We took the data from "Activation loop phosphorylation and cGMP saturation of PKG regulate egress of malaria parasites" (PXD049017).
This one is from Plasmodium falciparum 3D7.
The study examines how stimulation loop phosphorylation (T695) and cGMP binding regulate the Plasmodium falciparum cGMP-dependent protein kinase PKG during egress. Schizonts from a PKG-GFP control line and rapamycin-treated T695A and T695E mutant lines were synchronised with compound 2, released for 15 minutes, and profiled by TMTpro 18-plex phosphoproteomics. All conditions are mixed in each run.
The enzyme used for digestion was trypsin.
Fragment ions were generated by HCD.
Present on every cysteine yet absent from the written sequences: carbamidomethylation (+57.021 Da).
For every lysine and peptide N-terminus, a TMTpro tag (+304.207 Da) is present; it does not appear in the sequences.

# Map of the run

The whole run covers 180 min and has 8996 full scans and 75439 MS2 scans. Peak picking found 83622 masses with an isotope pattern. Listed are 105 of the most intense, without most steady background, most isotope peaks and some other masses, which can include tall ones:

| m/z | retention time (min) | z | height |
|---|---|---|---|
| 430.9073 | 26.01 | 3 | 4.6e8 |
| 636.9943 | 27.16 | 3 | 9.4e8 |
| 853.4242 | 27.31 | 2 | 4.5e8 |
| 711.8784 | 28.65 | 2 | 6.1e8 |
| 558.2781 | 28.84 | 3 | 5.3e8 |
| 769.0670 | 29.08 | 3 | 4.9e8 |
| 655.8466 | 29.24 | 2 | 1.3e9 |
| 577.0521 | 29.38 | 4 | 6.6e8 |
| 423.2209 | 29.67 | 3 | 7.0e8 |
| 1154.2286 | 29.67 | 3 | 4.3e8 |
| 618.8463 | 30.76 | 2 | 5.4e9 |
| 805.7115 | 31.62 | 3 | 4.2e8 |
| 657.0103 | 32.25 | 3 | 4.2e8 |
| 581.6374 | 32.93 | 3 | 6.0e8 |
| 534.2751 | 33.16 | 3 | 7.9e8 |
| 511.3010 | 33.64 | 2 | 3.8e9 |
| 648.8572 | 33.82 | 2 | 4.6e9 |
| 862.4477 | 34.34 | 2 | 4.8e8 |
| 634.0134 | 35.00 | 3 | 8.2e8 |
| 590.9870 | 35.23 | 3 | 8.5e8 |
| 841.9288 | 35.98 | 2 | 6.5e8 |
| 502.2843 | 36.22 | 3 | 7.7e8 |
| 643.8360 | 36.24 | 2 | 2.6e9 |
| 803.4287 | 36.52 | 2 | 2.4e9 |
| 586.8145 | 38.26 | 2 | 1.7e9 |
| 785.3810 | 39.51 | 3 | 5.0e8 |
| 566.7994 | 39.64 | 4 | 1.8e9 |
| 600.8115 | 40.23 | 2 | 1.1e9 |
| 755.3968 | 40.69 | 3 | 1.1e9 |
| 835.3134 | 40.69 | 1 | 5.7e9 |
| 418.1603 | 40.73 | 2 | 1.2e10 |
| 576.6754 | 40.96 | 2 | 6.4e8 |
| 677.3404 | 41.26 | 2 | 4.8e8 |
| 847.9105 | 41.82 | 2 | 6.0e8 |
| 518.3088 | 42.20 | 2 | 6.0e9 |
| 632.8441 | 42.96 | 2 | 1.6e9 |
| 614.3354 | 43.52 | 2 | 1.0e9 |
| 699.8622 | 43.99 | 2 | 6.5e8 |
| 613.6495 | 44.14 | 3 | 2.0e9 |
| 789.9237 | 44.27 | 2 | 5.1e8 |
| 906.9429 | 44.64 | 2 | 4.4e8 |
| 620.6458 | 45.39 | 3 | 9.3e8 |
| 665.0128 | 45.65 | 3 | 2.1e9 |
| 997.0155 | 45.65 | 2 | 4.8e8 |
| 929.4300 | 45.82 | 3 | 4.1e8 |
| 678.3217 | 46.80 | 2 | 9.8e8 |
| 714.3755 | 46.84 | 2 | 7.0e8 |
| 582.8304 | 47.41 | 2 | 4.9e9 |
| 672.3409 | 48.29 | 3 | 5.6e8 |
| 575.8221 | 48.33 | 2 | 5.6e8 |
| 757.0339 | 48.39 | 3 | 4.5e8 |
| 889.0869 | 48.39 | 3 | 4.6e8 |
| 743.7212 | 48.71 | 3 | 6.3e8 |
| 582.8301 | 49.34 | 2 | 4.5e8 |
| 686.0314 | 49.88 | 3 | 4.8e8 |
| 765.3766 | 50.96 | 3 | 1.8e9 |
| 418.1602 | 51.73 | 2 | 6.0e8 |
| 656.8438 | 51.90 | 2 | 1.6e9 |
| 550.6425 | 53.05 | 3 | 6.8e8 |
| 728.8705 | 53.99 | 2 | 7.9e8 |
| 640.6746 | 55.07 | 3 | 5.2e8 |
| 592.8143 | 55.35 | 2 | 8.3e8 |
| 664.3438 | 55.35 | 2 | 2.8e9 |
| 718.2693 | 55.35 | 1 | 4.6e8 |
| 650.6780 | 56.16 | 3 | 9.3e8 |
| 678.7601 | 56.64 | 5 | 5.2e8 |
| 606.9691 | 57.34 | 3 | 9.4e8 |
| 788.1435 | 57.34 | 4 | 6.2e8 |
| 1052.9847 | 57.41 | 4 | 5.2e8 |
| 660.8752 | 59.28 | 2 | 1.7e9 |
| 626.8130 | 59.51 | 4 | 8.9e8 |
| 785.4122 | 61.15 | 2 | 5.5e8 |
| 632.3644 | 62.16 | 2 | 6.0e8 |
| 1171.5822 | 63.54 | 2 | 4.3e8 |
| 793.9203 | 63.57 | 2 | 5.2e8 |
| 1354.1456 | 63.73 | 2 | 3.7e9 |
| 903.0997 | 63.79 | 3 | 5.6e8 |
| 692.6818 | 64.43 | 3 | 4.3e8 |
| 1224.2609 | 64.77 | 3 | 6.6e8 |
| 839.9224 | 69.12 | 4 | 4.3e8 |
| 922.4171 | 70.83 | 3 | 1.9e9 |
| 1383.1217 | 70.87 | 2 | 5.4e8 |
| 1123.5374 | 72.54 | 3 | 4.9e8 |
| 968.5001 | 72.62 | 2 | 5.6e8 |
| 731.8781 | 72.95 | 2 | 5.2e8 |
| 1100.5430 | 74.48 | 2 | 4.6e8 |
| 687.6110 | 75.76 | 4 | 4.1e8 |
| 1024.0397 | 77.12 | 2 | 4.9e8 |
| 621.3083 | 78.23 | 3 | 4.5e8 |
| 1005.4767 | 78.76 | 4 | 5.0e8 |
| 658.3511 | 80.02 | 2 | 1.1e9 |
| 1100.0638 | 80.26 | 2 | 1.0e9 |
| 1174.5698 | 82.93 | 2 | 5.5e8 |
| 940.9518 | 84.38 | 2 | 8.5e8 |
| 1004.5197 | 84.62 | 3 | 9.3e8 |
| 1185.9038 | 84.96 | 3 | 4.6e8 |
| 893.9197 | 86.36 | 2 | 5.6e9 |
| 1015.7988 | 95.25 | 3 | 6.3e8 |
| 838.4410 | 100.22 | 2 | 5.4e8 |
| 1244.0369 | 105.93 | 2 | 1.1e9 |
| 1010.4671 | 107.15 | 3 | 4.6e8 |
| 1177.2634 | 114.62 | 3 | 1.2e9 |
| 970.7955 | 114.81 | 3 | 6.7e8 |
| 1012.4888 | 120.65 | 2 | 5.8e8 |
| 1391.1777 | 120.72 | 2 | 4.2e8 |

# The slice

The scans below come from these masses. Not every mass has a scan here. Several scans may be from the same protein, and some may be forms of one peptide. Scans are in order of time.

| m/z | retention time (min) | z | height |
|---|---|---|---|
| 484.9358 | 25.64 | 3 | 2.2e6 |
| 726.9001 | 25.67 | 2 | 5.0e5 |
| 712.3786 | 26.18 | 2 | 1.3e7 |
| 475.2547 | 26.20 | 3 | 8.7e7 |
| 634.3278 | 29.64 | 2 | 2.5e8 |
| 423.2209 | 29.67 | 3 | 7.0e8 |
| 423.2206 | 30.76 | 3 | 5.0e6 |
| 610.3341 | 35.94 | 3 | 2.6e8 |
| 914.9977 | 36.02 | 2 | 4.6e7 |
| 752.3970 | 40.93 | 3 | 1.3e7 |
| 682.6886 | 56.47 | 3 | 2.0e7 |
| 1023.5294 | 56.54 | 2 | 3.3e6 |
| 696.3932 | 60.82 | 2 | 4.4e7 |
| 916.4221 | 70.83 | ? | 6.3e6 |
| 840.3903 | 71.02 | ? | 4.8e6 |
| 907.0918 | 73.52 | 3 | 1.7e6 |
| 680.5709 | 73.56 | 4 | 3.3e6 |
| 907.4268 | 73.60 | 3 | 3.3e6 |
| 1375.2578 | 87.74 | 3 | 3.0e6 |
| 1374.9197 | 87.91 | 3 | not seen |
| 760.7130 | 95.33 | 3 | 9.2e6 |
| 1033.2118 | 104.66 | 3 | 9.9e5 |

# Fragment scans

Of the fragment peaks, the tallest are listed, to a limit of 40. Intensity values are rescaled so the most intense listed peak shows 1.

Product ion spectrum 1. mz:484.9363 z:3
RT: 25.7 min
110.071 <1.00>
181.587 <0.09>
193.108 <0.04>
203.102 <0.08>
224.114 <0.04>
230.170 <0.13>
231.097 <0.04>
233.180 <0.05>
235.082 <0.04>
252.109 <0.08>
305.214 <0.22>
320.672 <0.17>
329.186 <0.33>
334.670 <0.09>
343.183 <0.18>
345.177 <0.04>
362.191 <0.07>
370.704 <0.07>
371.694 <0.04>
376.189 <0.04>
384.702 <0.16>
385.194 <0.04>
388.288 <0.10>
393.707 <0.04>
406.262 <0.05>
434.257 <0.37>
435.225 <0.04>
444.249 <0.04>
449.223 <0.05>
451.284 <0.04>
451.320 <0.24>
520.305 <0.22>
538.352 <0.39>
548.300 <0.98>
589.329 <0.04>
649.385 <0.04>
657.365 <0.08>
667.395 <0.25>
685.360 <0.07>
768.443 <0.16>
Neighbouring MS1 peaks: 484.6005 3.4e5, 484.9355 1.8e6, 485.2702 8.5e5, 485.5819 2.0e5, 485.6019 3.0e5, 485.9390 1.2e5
Marked peaks: {"y1": 451.320, "y2": 538.352, "y3": 667.395, "y4": 768.443, "b1": 434.257, "b2": 548.300, "b3": 685.360, "b3++": 343.183, "b4++": 393.707, "y3-H2O": 649.385, "y5-H2O++": 444.249, "b3-NH3++": 334.670, "b4-H2O++": 384.702, "b4-NH3++": 385.194, "b5-H2O++": 449.223, "a1": 406.262, "a2": 520.305, "a3": 657.365, "int TE-CO": 203.102, "int NH-CO": 224.114, "int TE": 231.097, "int NH": 252.109, "immonium H": 110.071, "cleaved tag": 305.214}
Proposed sequence: ENHTESK (99%)
Protein: Mature parasite-infected erythrocyte surface antigen (PF3D7_0500800, Q8I492)

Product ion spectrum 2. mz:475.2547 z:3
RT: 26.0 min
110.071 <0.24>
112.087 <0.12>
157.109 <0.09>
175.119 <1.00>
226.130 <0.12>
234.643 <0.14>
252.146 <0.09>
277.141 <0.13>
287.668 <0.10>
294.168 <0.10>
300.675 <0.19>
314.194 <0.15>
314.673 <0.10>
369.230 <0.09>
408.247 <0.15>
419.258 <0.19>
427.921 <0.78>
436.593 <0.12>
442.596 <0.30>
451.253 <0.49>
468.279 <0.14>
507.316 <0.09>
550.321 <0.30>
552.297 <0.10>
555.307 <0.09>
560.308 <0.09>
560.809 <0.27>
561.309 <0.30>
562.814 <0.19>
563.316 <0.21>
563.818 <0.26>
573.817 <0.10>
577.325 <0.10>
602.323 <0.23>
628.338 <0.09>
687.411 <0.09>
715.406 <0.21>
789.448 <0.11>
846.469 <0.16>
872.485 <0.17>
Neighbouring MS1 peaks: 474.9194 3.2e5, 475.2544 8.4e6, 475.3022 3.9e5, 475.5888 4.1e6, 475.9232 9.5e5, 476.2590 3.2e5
Marked peaks: {"y1": 175.119, "y3": 468.279, "y3++": 234.643, "y6++": 369.230, "b1": 419.258, "y1-H2O": 157.109, "y2-NH3": 314.194, "y3-NH3": 451.253, "y3-NH3++": 226.130, "y4-NH3": 550.321, "parent-H3PO4+++": 442.596, "immonium H": 110.071, "immonium R-NH3": 112.087}
Proposed sequence: NTS(ph)GLVHRR (70%) / NT(ph)SGLVHRR (30%)
The fragments leave the site open.
Protein: Mature parasite-infected erythrocyte surface antigen (PF3D7_0500800, Q8I492)

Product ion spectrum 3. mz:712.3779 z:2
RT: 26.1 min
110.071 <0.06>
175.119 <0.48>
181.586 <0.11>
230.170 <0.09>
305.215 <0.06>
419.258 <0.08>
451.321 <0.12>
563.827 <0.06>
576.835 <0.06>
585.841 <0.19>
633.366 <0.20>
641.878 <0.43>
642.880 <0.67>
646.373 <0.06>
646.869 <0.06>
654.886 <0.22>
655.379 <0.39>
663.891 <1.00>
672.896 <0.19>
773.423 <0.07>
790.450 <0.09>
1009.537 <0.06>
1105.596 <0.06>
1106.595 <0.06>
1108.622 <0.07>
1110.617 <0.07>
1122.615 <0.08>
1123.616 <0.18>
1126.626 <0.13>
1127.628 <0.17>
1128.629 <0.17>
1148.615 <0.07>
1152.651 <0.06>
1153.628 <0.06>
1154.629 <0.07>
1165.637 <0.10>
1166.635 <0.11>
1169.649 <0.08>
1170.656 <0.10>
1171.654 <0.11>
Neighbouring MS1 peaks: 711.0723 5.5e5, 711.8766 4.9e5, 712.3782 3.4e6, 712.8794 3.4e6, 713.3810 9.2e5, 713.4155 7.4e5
Marked peaks: {"y1": 175.119, "b1": 419.258, "immonium H": 110.071, "cleaved tag": 305.215}
Proposed sequence: NTS(ph)GLVHRR (50%) / NT(ph)SGLVHRR (40%)
The fragments leave the site open.
Protein: Mature parasite-infected erythrocyte surface antigen (PF3D7_0500800, Q8I492)

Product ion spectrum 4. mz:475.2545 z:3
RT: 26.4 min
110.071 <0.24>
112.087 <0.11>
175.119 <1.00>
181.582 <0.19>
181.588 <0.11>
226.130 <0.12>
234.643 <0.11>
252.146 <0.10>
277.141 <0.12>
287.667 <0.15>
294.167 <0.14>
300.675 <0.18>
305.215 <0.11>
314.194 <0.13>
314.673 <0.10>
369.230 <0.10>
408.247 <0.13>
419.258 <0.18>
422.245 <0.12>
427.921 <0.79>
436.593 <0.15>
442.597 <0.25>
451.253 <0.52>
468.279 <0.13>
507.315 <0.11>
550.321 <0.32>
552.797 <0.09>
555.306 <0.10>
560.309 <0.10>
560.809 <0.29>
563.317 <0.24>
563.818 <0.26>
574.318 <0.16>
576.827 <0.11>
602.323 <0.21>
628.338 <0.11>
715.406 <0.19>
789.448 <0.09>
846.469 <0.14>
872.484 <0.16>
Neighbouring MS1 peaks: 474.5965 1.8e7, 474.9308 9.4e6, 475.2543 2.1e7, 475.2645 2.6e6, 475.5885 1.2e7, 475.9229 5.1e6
Marked peaks: {"y1": 175.119, "y3": 468.279, "y3++": 234.643, "y6++": 369.230, "b1": 419.258, "y2-NH3": 314.194, "y3-NH3": 451.253, "y3-NH3++": 226.130, "y4-NH3": 550.321, "parent-H3PO4+++": 442.597, "immonium H": 110.071, "immonium R-NH3": 112.087, "cleaved tag": 305.215}
Proposed sequence: NTS(ph)GLVHRR (70%) / NT(ph)SGLVHRR (30%)
The fragments leave the site open.
Protein: Mature parasite-infected erythrocyte surface antigen (PF3D7_0500800, Q8I492)

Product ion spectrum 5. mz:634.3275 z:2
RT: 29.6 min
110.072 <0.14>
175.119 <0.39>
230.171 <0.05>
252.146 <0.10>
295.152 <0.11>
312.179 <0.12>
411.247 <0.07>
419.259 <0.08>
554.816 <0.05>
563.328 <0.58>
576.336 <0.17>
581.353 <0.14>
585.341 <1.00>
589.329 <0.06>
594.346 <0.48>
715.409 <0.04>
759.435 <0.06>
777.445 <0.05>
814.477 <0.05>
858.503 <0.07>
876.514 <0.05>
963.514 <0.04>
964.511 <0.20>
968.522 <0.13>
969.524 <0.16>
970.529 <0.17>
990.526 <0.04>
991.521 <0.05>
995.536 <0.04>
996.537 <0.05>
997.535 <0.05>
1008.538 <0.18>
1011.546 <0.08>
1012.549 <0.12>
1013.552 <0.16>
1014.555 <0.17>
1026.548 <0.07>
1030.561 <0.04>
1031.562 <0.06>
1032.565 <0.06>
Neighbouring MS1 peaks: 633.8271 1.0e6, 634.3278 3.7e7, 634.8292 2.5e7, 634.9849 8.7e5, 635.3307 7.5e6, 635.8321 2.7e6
Marked peaks: {"y1": 175.119, "y2": 312.179, "y3": 411.247, "y5": 581.353, "b1": 419.259, "y2-NH3": 295.152, "b3-H3PO4": 589.329, "b5-H3PO4": 759.435, "b6-H3PO4": 858.503, "parent-H3PO4++": 585.341, "immonium H": 110.072}
Proposed sequence: NTS(ph)GLVHR (85%) / NT(ph)SGLVHR (15%)
The fragments leave the site open.
Protein: Mature parasite-infected erythrocyte surface antigen (PF3D7_0500800, Q8I492)

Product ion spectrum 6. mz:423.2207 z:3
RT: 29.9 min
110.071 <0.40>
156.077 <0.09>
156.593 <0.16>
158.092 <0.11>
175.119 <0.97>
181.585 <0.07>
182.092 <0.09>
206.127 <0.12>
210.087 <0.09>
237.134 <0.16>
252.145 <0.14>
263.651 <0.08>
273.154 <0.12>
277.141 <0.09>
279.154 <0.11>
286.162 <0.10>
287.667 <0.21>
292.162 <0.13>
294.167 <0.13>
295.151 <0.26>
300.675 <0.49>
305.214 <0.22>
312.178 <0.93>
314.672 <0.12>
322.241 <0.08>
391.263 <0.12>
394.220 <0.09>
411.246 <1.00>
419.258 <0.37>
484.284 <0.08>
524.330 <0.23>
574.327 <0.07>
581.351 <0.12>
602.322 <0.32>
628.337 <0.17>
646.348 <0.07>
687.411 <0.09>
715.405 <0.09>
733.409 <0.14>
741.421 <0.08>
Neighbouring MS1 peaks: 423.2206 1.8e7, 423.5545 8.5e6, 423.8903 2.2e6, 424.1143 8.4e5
Same neutral mass as scan 5, in a different charge state and at about the same time. Shared peaks include that scan's b1, y1, y2, y3 and y5.
Marked peaks: {"y1": 175.119, "y2": 312.178, "y2++": 156.593, "y3": 411.246, "y3++": 206.127, "y4": 524.330, "y5": 581.351, "b1": 419.258, "y1-NH3": 158.092, "y2-H2O": 294.167, "y2-NH3": 295.151, "y3-NH3": 394.220, "b4-H3PO4": 646.348, "a1": 391.263, "int VH": 237.134, "immonium H": 110.071, "cleaved tag": 305.214}
Proposed sequence: NTS(ph)GLVHR (85%) / NT(ph)SGLVHR (15%)
The fragments leave the site open.
Protein: Mature parasite-infected erythrocyte surface antigen (PF3D7_0500800, Q8I492)

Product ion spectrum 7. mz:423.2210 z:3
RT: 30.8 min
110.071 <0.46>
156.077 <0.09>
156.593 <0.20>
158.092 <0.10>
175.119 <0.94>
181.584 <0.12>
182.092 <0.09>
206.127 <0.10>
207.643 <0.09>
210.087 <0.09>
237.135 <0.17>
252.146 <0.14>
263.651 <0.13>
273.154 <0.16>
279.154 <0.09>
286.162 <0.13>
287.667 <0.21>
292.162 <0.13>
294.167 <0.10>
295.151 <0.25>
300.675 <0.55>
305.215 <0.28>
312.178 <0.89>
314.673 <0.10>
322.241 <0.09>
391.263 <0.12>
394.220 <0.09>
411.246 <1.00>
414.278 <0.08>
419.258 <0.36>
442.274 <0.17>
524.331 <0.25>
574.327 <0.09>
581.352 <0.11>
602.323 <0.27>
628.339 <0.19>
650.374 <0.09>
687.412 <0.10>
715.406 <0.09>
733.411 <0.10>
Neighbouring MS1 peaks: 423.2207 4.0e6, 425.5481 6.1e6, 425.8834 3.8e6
The same neutral mass as scan 5, in a different charge state. The peaks in common include scan 5's b1, y1, y2, y3 and y5.
Marked peaks: {"y1": 175.119, "y2": 312.178, "y2++": 156.593, "y3": 411.246, "y3++": 206.127, "y4": 524.331, "y5": 581.352, "b1": 419.258, "y1-NH3": 158.092, "y2-H2O": 294.167, "y2-NH3": 295.151, "y3-NH3": 394.220, "y6-H3PO4": 650.374, "a1": 391.263, "int VH": 237.135, "immonium H": 110.071, "cleaved tag": 305.215}
Proposed sequence: NTS(ph)GLVHR (90%) / NT(ph)SGLVHR (10%)
The fragments leave the site open.
Protein: Mature parasite-infected erythrocyte surface antigen (PF3D7_0500800, Q8I492)

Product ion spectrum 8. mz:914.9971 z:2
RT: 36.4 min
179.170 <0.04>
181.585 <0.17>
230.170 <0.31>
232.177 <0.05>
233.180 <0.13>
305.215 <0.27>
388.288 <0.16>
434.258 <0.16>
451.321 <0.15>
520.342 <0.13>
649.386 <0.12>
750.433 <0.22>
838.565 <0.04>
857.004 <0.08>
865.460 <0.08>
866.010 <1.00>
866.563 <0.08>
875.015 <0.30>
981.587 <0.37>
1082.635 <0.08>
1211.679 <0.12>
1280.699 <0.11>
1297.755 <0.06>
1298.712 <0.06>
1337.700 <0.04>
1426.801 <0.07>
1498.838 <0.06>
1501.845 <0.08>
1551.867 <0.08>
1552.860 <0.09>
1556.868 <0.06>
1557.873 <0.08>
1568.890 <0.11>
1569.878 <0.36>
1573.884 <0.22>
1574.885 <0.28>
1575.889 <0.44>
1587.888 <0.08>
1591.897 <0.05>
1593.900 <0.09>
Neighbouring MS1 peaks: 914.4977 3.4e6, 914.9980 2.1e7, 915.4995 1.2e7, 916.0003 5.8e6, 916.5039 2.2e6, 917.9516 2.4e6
Marked peaks: {"y1": 451.321, "b1": 434.258, "b2": 866.563, "b3": 981.587, "b4": 1082.635, "b5": 1211.679, "y2-H3PO4": 520.342, "y3-H3PO4": 649.386, "y4-H3PO4": 750.433, "y5-H3PO4": 865.460, "y6-H3PO4": 1297.755, "b6-H3PO4": 1280.699, "a2": 838.565, "parent-H3PO4++": 866.010, "cleaved tag": 305.215}
Proposed sequence: EKDTES(ph)K (99%)
Protein: Mature parasite-infected erythrocyte surface antigen (PF3D7_0500800, Q8I492)

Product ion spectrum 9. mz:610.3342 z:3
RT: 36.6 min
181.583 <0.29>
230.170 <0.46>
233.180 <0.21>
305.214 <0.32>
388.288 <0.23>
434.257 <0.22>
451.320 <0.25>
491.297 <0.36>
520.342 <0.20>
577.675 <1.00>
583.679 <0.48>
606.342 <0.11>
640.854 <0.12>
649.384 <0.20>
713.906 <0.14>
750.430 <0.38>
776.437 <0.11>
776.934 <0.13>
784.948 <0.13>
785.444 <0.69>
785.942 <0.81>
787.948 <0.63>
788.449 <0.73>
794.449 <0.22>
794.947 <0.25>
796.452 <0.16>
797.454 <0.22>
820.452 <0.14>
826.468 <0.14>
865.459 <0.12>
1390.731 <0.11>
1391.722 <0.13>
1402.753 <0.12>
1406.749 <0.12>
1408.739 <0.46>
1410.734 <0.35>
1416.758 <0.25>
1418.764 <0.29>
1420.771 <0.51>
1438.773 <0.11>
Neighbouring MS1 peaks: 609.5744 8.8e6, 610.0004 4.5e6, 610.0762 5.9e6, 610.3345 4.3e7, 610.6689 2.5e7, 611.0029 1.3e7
Marked peaks: {"y1": 451.320, "b1": 434.257, "b3++": 491.297, "b5++": 606.342, "y2-H3PO4": 520.342, "y3-H3PO4": 649.384, "y4-H3PO4": 750.430, "y5-H3PO4": 865.459, "b6-H3PO4++": 640.854, "parent-H3PO4+++": 577.675, "cleaved tag": 305.214}
Proposed sequence: EKDTES(ph)K (99%)
Protein: Mature parasite-infected erythrocyte surface antigen (PF3D7_0500800, Q8I492)

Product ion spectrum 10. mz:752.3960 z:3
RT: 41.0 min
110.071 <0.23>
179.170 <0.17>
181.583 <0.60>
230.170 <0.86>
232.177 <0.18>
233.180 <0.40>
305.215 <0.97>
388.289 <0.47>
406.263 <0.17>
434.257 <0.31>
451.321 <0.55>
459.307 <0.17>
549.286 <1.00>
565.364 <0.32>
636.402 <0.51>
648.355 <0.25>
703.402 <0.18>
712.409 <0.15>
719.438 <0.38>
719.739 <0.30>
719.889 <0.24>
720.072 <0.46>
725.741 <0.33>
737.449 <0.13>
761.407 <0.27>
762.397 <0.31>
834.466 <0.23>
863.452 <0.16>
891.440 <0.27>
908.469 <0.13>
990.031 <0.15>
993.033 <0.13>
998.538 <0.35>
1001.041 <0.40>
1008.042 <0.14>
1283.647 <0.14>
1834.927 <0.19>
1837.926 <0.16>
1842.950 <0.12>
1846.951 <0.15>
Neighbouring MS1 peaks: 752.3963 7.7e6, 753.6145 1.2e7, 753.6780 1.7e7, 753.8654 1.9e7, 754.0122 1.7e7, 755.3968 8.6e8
Marked peaks: {"y1": 451.321, "y2": 565.364, "y3": 636.402, "b1": 434.257, "b2": 549.286, "b3": 648.355, "b4": 762.397, "b5": 891.440, "b7++": 719.889, "y4-H3PO4": 719.438, "y5-H3PO4": 834.466, "b8-H3PO4++": 761.407, "a1": 406.263, "parent-H3PO4+++": 719.739, "cleaved tag": 305.215, "parent-H3PO4+++ 13C": 720.072}
Proposed sequence: EDVNEKDT(ph)ANK (99%)
Protein: Mature parasite-infected erythrocyte surface antigen (PF3D7_0500800, Q8I492)

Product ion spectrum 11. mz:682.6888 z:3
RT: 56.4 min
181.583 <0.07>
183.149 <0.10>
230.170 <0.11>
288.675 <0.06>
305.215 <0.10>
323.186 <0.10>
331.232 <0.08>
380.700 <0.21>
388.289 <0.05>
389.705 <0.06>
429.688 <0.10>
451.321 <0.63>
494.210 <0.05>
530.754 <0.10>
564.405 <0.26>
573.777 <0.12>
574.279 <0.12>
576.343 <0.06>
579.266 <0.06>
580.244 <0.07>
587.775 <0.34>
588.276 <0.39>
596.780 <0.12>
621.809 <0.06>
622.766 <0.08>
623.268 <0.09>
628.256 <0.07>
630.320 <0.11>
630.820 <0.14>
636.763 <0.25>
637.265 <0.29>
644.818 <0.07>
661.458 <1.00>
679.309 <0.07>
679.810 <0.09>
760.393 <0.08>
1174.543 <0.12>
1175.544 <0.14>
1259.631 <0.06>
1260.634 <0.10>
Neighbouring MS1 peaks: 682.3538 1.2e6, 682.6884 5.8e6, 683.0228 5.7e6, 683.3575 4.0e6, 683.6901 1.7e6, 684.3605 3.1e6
Marked peaks: {"y1": 451.321, "y2": 564.405, "y3": 661.458, "y3++": 331.232, "b2": 576.343, "b2++": 288.675, "b4++": 429.688, "b5++": 494.210, "b8++": 636.763, "b3-H3PO4++": 323.186, "b4-H3PO4": 760.393, "b4-H3PO4++": 380.700, "b7-H3PO4++": 530.754, "b8-H3PO4": 1174.543, "b8-H3PO4++": 587.775, "b8-NH3++": 628.256, "cleaved tag": 305.215, "b8-H3PO4++ 13C": 588.276, "b8++ 13C": 637.265, "b8-H3PO4 13C": 1175.544}
Proposed sequence: RDS(ph)DEGNNIPLK (99%)
Protein: Condensin complex subunit 1, putative (PF3D7_1403100, C6S3H2)

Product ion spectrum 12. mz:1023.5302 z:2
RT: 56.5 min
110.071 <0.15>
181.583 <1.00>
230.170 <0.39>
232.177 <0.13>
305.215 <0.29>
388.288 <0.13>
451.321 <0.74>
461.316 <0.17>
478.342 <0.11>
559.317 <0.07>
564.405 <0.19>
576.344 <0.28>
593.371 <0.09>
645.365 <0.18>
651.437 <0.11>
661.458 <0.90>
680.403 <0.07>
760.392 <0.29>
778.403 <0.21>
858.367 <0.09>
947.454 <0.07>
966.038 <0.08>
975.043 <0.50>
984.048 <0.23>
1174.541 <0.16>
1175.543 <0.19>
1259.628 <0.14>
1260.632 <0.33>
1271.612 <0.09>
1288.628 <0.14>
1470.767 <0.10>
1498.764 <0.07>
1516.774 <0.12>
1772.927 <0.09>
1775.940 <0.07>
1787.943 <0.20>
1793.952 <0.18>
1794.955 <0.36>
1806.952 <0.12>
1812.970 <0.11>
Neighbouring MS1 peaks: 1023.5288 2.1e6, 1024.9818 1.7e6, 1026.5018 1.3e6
The same neutral mass as scan 11, in a different charge state and at about the same time. Recurring here: that scan's b2, y1, y2 and y3.
Marked peaks: {"y1": 451.321, "y2": 564.405, "y3": 661.458, "b1": 461.316, "b2": 576.344, "b4": 858.367, "b2-NH3": 559.317, "b3-H3PO4": 645.365, "b4-H3PO4": 760.392, "b8-H3PO4": 1174.541, "cleaved tag": 305.215, "b8-H3PO4 13C": 1175.543}
Proposed sequence: RDS(ph)DEGNNIPLK (99%)
Protein: Condensin complex subunit 1, putative (PF3D7_1403100, C6S3H2)

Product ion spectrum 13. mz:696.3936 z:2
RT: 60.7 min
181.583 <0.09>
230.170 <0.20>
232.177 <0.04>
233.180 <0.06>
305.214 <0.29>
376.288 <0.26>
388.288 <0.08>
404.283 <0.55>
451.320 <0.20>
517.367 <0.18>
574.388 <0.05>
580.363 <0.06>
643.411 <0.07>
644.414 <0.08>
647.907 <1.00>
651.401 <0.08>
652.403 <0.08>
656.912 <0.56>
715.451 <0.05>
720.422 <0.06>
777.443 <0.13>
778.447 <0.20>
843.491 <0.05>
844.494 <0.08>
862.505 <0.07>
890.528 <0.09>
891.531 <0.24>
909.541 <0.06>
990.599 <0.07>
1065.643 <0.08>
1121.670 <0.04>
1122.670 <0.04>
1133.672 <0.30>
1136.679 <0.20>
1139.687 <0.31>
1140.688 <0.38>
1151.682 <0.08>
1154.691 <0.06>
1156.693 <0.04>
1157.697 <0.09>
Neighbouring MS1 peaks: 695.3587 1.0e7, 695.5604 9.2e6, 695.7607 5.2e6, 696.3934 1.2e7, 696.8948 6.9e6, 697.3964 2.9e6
Marked peaks: {"y1": 451.320, "y2": 580.363, "y3": 651.401, "b1": 404.283, "b2": 517.367, "b3": 574.388, "y4-H3PO4": 720.422, "y5-H3PO4": 777.443, "y6-H3PO4": 890.528, "b4-H3PO4": 643.411, "b6-H3PO4": 843.491, "a1": 376.288, "cleaved tag": 305.214}
Proposed sequence: VIGS(ph)AEK (99%)
Protein: Condensin complex subunit 1, putative (PF3D7_1403100, C6S3H2)

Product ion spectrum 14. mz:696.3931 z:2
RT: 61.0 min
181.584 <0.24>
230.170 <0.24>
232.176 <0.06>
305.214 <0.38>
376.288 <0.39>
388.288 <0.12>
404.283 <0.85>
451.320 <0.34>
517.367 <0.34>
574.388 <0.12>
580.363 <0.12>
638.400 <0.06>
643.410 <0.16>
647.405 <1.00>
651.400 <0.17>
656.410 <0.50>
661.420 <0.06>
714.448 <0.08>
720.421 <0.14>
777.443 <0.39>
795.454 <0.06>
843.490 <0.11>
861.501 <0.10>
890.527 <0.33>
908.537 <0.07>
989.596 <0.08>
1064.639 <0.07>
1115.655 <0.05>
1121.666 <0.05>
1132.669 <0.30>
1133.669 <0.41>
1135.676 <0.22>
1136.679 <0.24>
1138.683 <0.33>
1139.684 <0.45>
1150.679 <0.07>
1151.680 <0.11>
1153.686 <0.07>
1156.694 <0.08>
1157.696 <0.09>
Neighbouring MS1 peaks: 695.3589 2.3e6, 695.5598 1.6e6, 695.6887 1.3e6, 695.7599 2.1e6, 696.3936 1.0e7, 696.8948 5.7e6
The same precursor as scan 13 and at about the same time. Recurring here: that scan's b1, b2, b3, y1, y2 and y3.
Marked peaks: {"y1": 451.320, "y2": 580.363, "y3": 651.400, "b1": 404.283, "b2": 517.367, "b3": 574.388, "y4-H3PO4": 720.421, "y5-H3PO4": 777.443, "y6-H3PO4": 890.527, "b4-H3PO4": 643.410, "b5-H3PO4": 714.448, "b6-H3PO4": 843.490, "a1": 376.288, "parent-H3PO4++": 647.405, "cleaved tag": 305.214}
Proposed sequence: VIGS(ph)AEK (99%)
Protein: Condensin complex subunit 1, putative (PF3D7_1403100, C6S3H2)

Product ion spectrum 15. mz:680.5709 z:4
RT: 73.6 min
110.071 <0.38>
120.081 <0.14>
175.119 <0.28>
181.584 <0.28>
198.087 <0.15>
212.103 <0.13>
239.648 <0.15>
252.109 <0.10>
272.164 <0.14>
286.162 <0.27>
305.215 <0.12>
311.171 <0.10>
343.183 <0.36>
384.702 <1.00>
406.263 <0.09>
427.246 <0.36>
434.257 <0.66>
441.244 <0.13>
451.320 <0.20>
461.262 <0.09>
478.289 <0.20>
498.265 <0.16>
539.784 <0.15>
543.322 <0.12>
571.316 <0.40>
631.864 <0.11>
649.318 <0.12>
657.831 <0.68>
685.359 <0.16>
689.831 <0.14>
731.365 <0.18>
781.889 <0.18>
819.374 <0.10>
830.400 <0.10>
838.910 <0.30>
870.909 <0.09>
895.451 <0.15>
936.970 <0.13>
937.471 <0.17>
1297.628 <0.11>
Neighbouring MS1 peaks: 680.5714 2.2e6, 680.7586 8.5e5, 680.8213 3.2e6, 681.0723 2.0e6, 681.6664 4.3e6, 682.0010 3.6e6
Marked peaks: {"y1": 175.119, "y3": 478.289, "y3++": 239.648, "y11++": 689.831, "y14++": 870.909, "b1": 434.257, "b2": 571.316, "b2++": 286.162, "b3": 685.359, "b3++": 343.183, "y3-NH3": 461.262, "y6-NH3": 819.374, "y11-CH4SO++": 657.831, "y14-CH4SO++": 838.910, "b4-H3PO4++": 384.702, "b5-H3PO4++": 441.244, "b6-H3PO4++": 498.265, "a1": 406.263, "a2": 543.322, "int PN": 212.103, "int HN": 252.109, "immonium H": 110.071, "immonium F": 120.081, "cleaved tag": 305.215}
Proposed sequence: EHNT(ph)LNTFPNM(ox)ALNEDFRR (99%)
Protein: Mature parasite-infected erythrocyte surface antigen (PF3D7_0500800, Q8I492)

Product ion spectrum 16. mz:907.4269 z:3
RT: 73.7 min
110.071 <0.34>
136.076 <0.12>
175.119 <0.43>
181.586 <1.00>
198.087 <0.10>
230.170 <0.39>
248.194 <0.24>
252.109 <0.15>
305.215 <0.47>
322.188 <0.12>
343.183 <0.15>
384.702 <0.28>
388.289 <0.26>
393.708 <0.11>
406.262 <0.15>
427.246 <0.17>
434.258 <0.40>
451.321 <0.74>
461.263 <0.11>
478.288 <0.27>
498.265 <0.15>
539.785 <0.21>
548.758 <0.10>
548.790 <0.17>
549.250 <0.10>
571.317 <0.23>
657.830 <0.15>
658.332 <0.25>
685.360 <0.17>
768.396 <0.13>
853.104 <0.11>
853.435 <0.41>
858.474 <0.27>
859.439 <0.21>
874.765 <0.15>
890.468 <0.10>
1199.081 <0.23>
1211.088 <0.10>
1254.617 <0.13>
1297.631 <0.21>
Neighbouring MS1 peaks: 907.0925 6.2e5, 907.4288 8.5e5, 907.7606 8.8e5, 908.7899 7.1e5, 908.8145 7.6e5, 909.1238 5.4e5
Marked peaks: {"y1": 175.119, "y3": 478.288, "b1": 434.258, "b2": 571.317, "b3": 685.360, "b3++": 343.183, "y3-NH3": 461.263, "b4-H3PO4": 768.396, "b4-H3PO4++": 384.702, "b6-H3PO4++": 498.265, "b7-H3PO4++": 548.790, "a1": 406.262, "immonium H": 110.071, "cleaved tag": 305.215}
Proposed sequence: EHNT(ph)LNTFPNM(ox)ALNEDFRR as its M+1 isotope (60%) / EHNTLNT(ph)FPNM(ox)ALNEDFRR as its M+1 isotope (30%)
The fragments leave the site open.
Protein: Mature parasite-infected erythrocyte surface antigen (PF3D7_0500800, Q8I492)

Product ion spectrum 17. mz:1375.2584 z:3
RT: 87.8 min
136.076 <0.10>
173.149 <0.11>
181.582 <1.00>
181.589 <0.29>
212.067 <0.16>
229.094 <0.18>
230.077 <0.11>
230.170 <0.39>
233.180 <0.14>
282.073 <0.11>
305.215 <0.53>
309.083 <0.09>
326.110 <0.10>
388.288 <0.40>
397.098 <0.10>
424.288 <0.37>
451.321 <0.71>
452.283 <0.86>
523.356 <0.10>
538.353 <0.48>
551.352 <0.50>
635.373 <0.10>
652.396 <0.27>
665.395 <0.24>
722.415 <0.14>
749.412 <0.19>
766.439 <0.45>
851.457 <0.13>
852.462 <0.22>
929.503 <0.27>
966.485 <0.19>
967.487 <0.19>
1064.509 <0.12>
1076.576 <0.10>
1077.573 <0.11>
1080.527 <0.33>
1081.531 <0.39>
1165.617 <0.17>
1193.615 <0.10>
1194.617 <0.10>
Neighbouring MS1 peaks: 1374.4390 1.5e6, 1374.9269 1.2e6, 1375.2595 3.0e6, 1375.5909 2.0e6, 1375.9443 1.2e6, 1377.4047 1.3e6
Marked peaks: {"y1": 451.321, "y2": 538.353, "y3": 652.396, "y4": 766.439, "y5": 929.503, "y6": 1076.576, "b1": 452.283, "b2": 551.352, "b3": 665.395, "b4": 722.415, "b5": 851.457, "b6": 966.485, "b7": 1080.527, "b8": 1193.615, "y3-NH3": 635.373, "y4-NH3": 749.412, "a1": 424.288, "a2": 523.356, "a8": 1165.617, "int NN": 229.094, "int DN": 230.077, "immonium Y": 136.076, "cleaved tag": 305.215, "b5 13C": 852.462, "b6 13C": 967.487, "y6 13C": 1077.573, "b7 13C": 1081.531, "b8 13C": 1194.617}
Proposed sequence: FVNGEDNINNNNNNDNNNDSDNNS(ph)FYNNSK as its M+1 isotope (40%) / FVNGEDNINNNNNNDNNNDS(ph)DNNSFYNNSK as its M+1 isotope (30%)
The fragments leave the site open.
Protein: Condensin complex subunit 1, putative (PF3D7_1403100, C6S3H2), if the peptide is right

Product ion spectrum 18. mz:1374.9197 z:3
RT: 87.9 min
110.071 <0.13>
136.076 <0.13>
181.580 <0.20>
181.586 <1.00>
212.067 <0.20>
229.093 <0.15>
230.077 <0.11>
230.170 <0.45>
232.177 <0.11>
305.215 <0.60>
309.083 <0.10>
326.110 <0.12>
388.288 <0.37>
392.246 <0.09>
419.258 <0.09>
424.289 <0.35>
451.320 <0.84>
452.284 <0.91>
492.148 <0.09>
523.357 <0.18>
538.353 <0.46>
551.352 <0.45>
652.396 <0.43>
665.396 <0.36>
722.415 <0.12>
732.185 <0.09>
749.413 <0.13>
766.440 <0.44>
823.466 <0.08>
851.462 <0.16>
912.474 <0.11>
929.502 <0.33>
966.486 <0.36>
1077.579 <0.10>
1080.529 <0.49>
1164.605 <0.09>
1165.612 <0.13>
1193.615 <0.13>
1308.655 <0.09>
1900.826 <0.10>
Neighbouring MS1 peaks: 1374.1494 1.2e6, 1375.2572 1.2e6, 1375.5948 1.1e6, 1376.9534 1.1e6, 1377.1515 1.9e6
Marked peaks: {"y1": 451.320, "y2": 538.353, "y3": 652.396, "y4": 766.440, "y5": 929.502, "b1": 452.284, "b2": 551.352, "b3": 665.396, "b4": 722.415, "b5": 851.462, "b6": 966.486, "b7": 1080.529, "b8": 1193.615, "y4-NH3": 749.413, "y5-NH3": 912.474, "a1": 424.289, "a2": 523.357, "a5": 823.466, "a8": 1165.612, "int NN": 229.093, "int DN": 230.077, "immonium Y": 136.076, "cleaved tag": 305.215}
Proposed sequence: FVNGEDNINNNNNNDNNNDSDNNS(ph)FYNNSK (55%) / FVNGEDNINNNNNNDNNNDS(ph)DNNSFYNNSK (35%)
The fragments leave the site open.
Protein: Condensin complex subunit 1, putative (PF3D7_1403100, C6S3H2)

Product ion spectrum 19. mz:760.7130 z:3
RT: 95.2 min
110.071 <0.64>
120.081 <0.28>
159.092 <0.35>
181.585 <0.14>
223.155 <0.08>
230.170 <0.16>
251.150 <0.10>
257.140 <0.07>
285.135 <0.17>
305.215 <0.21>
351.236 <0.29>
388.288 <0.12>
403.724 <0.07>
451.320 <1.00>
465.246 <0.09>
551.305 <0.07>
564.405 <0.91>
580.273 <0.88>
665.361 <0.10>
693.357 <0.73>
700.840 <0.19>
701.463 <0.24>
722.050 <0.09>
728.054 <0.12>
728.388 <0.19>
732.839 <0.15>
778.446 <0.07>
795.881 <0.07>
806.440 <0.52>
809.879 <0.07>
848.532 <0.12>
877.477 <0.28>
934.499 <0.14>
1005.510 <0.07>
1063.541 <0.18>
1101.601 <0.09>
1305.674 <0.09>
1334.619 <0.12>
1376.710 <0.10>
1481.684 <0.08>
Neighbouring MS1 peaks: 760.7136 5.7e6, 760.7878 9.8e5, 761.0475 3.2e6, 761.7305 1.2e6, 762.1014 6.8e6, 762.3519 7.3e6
Marked peaks: {"y1": 451.320, "y2": 564.405, "y3": 701.463, "y3++": 351.236, "y4": 848.532, "b1": 465.246, "b2": 580.273, "b3": 693.357, "b4": 806.440, "b5": 877.477, "b6": 934.499, "b7": 1063.541, "y9-H3PO4": 1305.674, "y10-H3PO4": 1376.710, "b10-H3PO4": 1334.619, "b11-H3PO4": 1481.684, "b12-H3PO4++": 809.879, "a3": 665.361, "a4": 778.446, "parent-H3PO4+++": 728.054, "int HL-CO": 223.155, "int HL": 251.150, "int FH-CO": 257.140, "int FH": 285.135, "immonium H": 110.071, "immonium F": 120.081, "cleaved tag": 305.215, "parent-H3PO4+++ 13C": 728.388}
Proposed sequence: CDIIAGESS(ph)DFHLK (60%) / CDIIAGES(ph)SDFHLK (35%)
The fragments leave the site open.
Protein: Condensin complex subunit 1, putative (PF3D7_1403100, C6S3H2)

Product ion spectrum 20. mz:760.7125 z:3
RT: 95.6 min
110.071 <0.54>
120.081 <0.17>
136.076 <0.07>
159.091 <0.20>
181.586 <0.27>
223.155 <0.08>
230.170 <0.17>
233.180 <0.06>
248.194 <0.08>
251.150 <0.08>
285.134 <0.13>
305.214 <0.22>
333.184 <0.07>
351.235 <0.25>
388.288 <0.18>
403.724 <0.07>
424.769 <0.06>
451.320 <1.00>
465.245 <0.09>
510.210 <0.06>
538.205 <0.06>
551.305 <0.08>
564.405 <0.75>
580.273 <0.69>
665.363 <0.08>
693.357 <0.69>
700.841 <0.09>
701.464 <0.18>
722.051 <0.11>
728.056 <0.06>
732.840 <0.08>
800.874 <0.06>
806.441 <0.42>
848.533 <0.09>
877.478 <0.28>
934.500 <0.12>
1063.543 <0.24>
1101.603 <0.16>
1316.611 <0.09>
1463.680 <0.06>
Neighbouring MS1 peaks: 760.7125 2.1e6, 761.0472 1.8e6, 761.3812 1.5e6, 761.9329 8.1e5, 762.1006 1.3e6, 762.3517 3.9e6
Marked peaks: {"y1": 451.320, "y2": 564.405, "y3": 701.464, "y3++": 351.235, "y4": 848.533, "y4++": 424.769, "b1": 465.245, "b2": 580.273, "b3": 693.357, "b4": 806.441, "b5": 877.478, "b6": 934.500, "b7": 1063.543, "a3": 665.363, "parent-H3PO4+++": 728.056, "int HL-CO": 223.155, "int HL": 251.150, "int FH": 285.134, "immonium H": 110.071, "immonium F": 120.081, "cleaved tag": 305.214}
Proposed sequence: CDIIAGESS(ph)DFHLK (55%) / CDIIAGES(ph)SDFHLK (40%)
The fragments leave the site open.
Protein: Condensin complex subunit 1, putative (PF3D7_1403100, C6S3H2)

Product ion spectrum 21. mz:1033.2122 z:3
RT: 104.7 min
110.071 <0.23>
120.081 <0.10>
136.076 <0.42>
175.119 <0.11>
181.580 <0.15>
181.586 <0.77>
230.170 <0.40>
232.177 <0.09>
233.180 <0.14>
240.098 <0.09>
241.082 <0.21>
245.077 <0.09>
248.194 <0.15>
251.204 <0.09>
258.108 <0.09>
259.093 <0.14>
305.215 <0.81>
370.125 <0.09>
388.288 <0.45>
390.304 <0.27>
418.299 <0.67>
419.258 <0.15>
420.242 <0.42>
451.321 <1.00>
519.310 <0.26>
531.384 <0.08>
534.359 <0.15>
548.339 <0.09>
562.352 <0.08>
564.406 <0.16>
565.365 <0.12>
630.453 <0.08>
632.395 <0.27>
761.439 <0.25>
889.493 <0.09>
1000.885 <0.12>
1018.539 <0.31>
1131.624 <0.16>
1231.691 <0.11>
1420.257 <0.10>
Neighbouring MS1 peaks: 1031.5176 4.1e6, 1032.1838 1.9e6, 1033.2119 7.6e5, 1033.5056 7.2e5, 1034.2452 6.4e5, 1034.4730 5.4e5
Marked peaks: {"y1": 451.321, "b1": 420.242, "b2": 519.310, "b3": 632.395, "b4": 761.439, "b5": 889.493, "b6": 1018.539, "b7": 1131.624, "y2-H3PO4": 534.359, "cleaved tag": 305.215}
Proposed sequence: DVIEQEIVSEEVNEKDT(ph)K as its M+1 isotope (90%) / DVIEQEIVS(ph)EEVNEKDTK as its M+1 isotope (5%)
The fragments leave the site open.
Protein: Mature parasite-infected erythrocyte surface antigen (PF3D7_0500800, Q8I492)

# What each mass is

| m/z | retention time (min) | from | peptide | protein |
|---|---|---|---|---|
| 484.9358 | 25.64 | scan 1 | ENHTESK | Mature parasite-infected erythrocyte surface antigen (Q8I492) |
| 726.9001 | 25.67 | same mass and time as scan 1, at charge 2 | ENHTESK | Mature parasite-infected erythrocyte surface antigen (Q8I492) |
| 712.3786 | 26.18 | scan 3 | NTS(ph)GLVHRR (site uncertain) | Mature parasite-infected erythrocyte surface antigen (Q8I492) |
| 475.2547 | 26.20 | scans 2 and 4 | NTS(ph)GLVHRR (site uncertain) | Mature parasite-infected erythrocyte surface antigen (Q8I492) |
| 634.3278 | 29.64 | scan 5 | NTS(ph)GLVHR (site uncertain) | Mature parasite-infected erythrocyte surface antigen (Q8I492) |
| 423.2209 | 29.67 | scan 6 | NTS(ph)GLVHR (site uncertain) | Mature parasite-infected erythrocyte surface antigen (Q8I492) |
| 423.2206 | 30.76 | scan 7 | NTS(ph)GLVHR (site uncertain) | Mature parasite-infected erythrocyte surface antigen (Q8I492) |
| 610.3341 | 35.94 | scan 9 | EKDTES(ph)K | Mature parasite-infected erythrocyte surface antigen (Q8I492) |
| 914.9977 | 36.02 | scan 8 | EKDTES(ph)K | Mature parasite-infected erythrocyte surface antigen (Q8I492) |
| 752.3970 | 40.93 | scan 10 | EDVNEKDT(ph)ANK | Mature parasite-infected erythrocyte surface antigen (Q8I492) |
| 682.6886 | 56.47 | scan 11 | RDS(ph)DEGNNIPLK | Condensin complex subunit 1, putative (C6S3H2) |
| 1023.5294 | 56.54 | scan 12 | RDS(ph)DEGNNIPLK | Condensin complex subunit 1, putative (C6S3H2) |
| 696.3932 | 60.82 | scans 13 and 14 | VIGS(ph)AEK | Condensin complex subunit 1, putative (C6S3H2) |
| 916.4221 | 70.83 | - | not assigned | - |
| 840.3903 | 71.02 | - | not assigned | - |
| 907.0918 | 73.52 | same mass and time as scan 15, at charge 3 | EHNT(ph)LNTFPNM(ox)ALNEDFRR | Mature parasite-infected erythrocyte surface antigen (Q8I492) |
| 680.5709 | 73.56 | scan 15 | EHNT(ph)LNTFPNM(ox)ALNEDFRR | Mature parasite-infected erythrocyte surface antigen (Q8I492) |
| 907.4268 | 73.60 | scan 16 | EHNT(ph)LNTFPNM(ox)ALNEDFRR as its M+1 isotope (site uncertain) | Mature parasite-infected erythrocyte surface antigen (Q8I492) |
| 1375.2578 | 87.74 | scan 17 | FVNGEDNINNNNNNDNNNDSDNNS(ph)FYNNSK as its M+1 isotope (only a guess) | Condensin complex subunit 1, putative (C6S3H2), if the peptide is right |
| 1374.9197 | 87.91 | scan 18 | FVNGEDNINNNNNNDNNNDSDNNS(ph)FYNNSK (site uncertain) | Condensin complex subunit 1, putative (C6S3H2) |
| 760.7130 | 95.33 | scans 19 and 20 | CDIIAGESS(ph)DFHLK (site uncertain) | Condensin complex subunit 1, putative (C6S3H2) |
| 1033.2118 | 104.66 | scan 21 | DVIEQEIVSEEVNEKDT(ph)K as its M+1 isotope (site uncertain) | Mature parasite-infected erythrocyte surface antigen (Q8I492) |

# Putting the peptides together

- Scans 1, 2, 3, 4, 5, 6, 7, 8, 9, 10, 15, 16 and 21: 7 peptides of Mature parasite-infected erythrocyte surface antigen (PF3D7_0500800, Q8I492). These scans cover residues 791-797, 896-906, 963-969, 1157-1174, 1274-1282 and 1318-1336 of its 1434 residues.
- Scans 11, 12, 13, 14, 18, 19 and 20: 4 peptides of Condensin complex subunit 1, putative (PF3D7_1403100, C6S3H2). These scans cover residues 227-238, 318-324, 973-986 and 1259-1288 of its 1955 residues. Scan 17 may belong here too.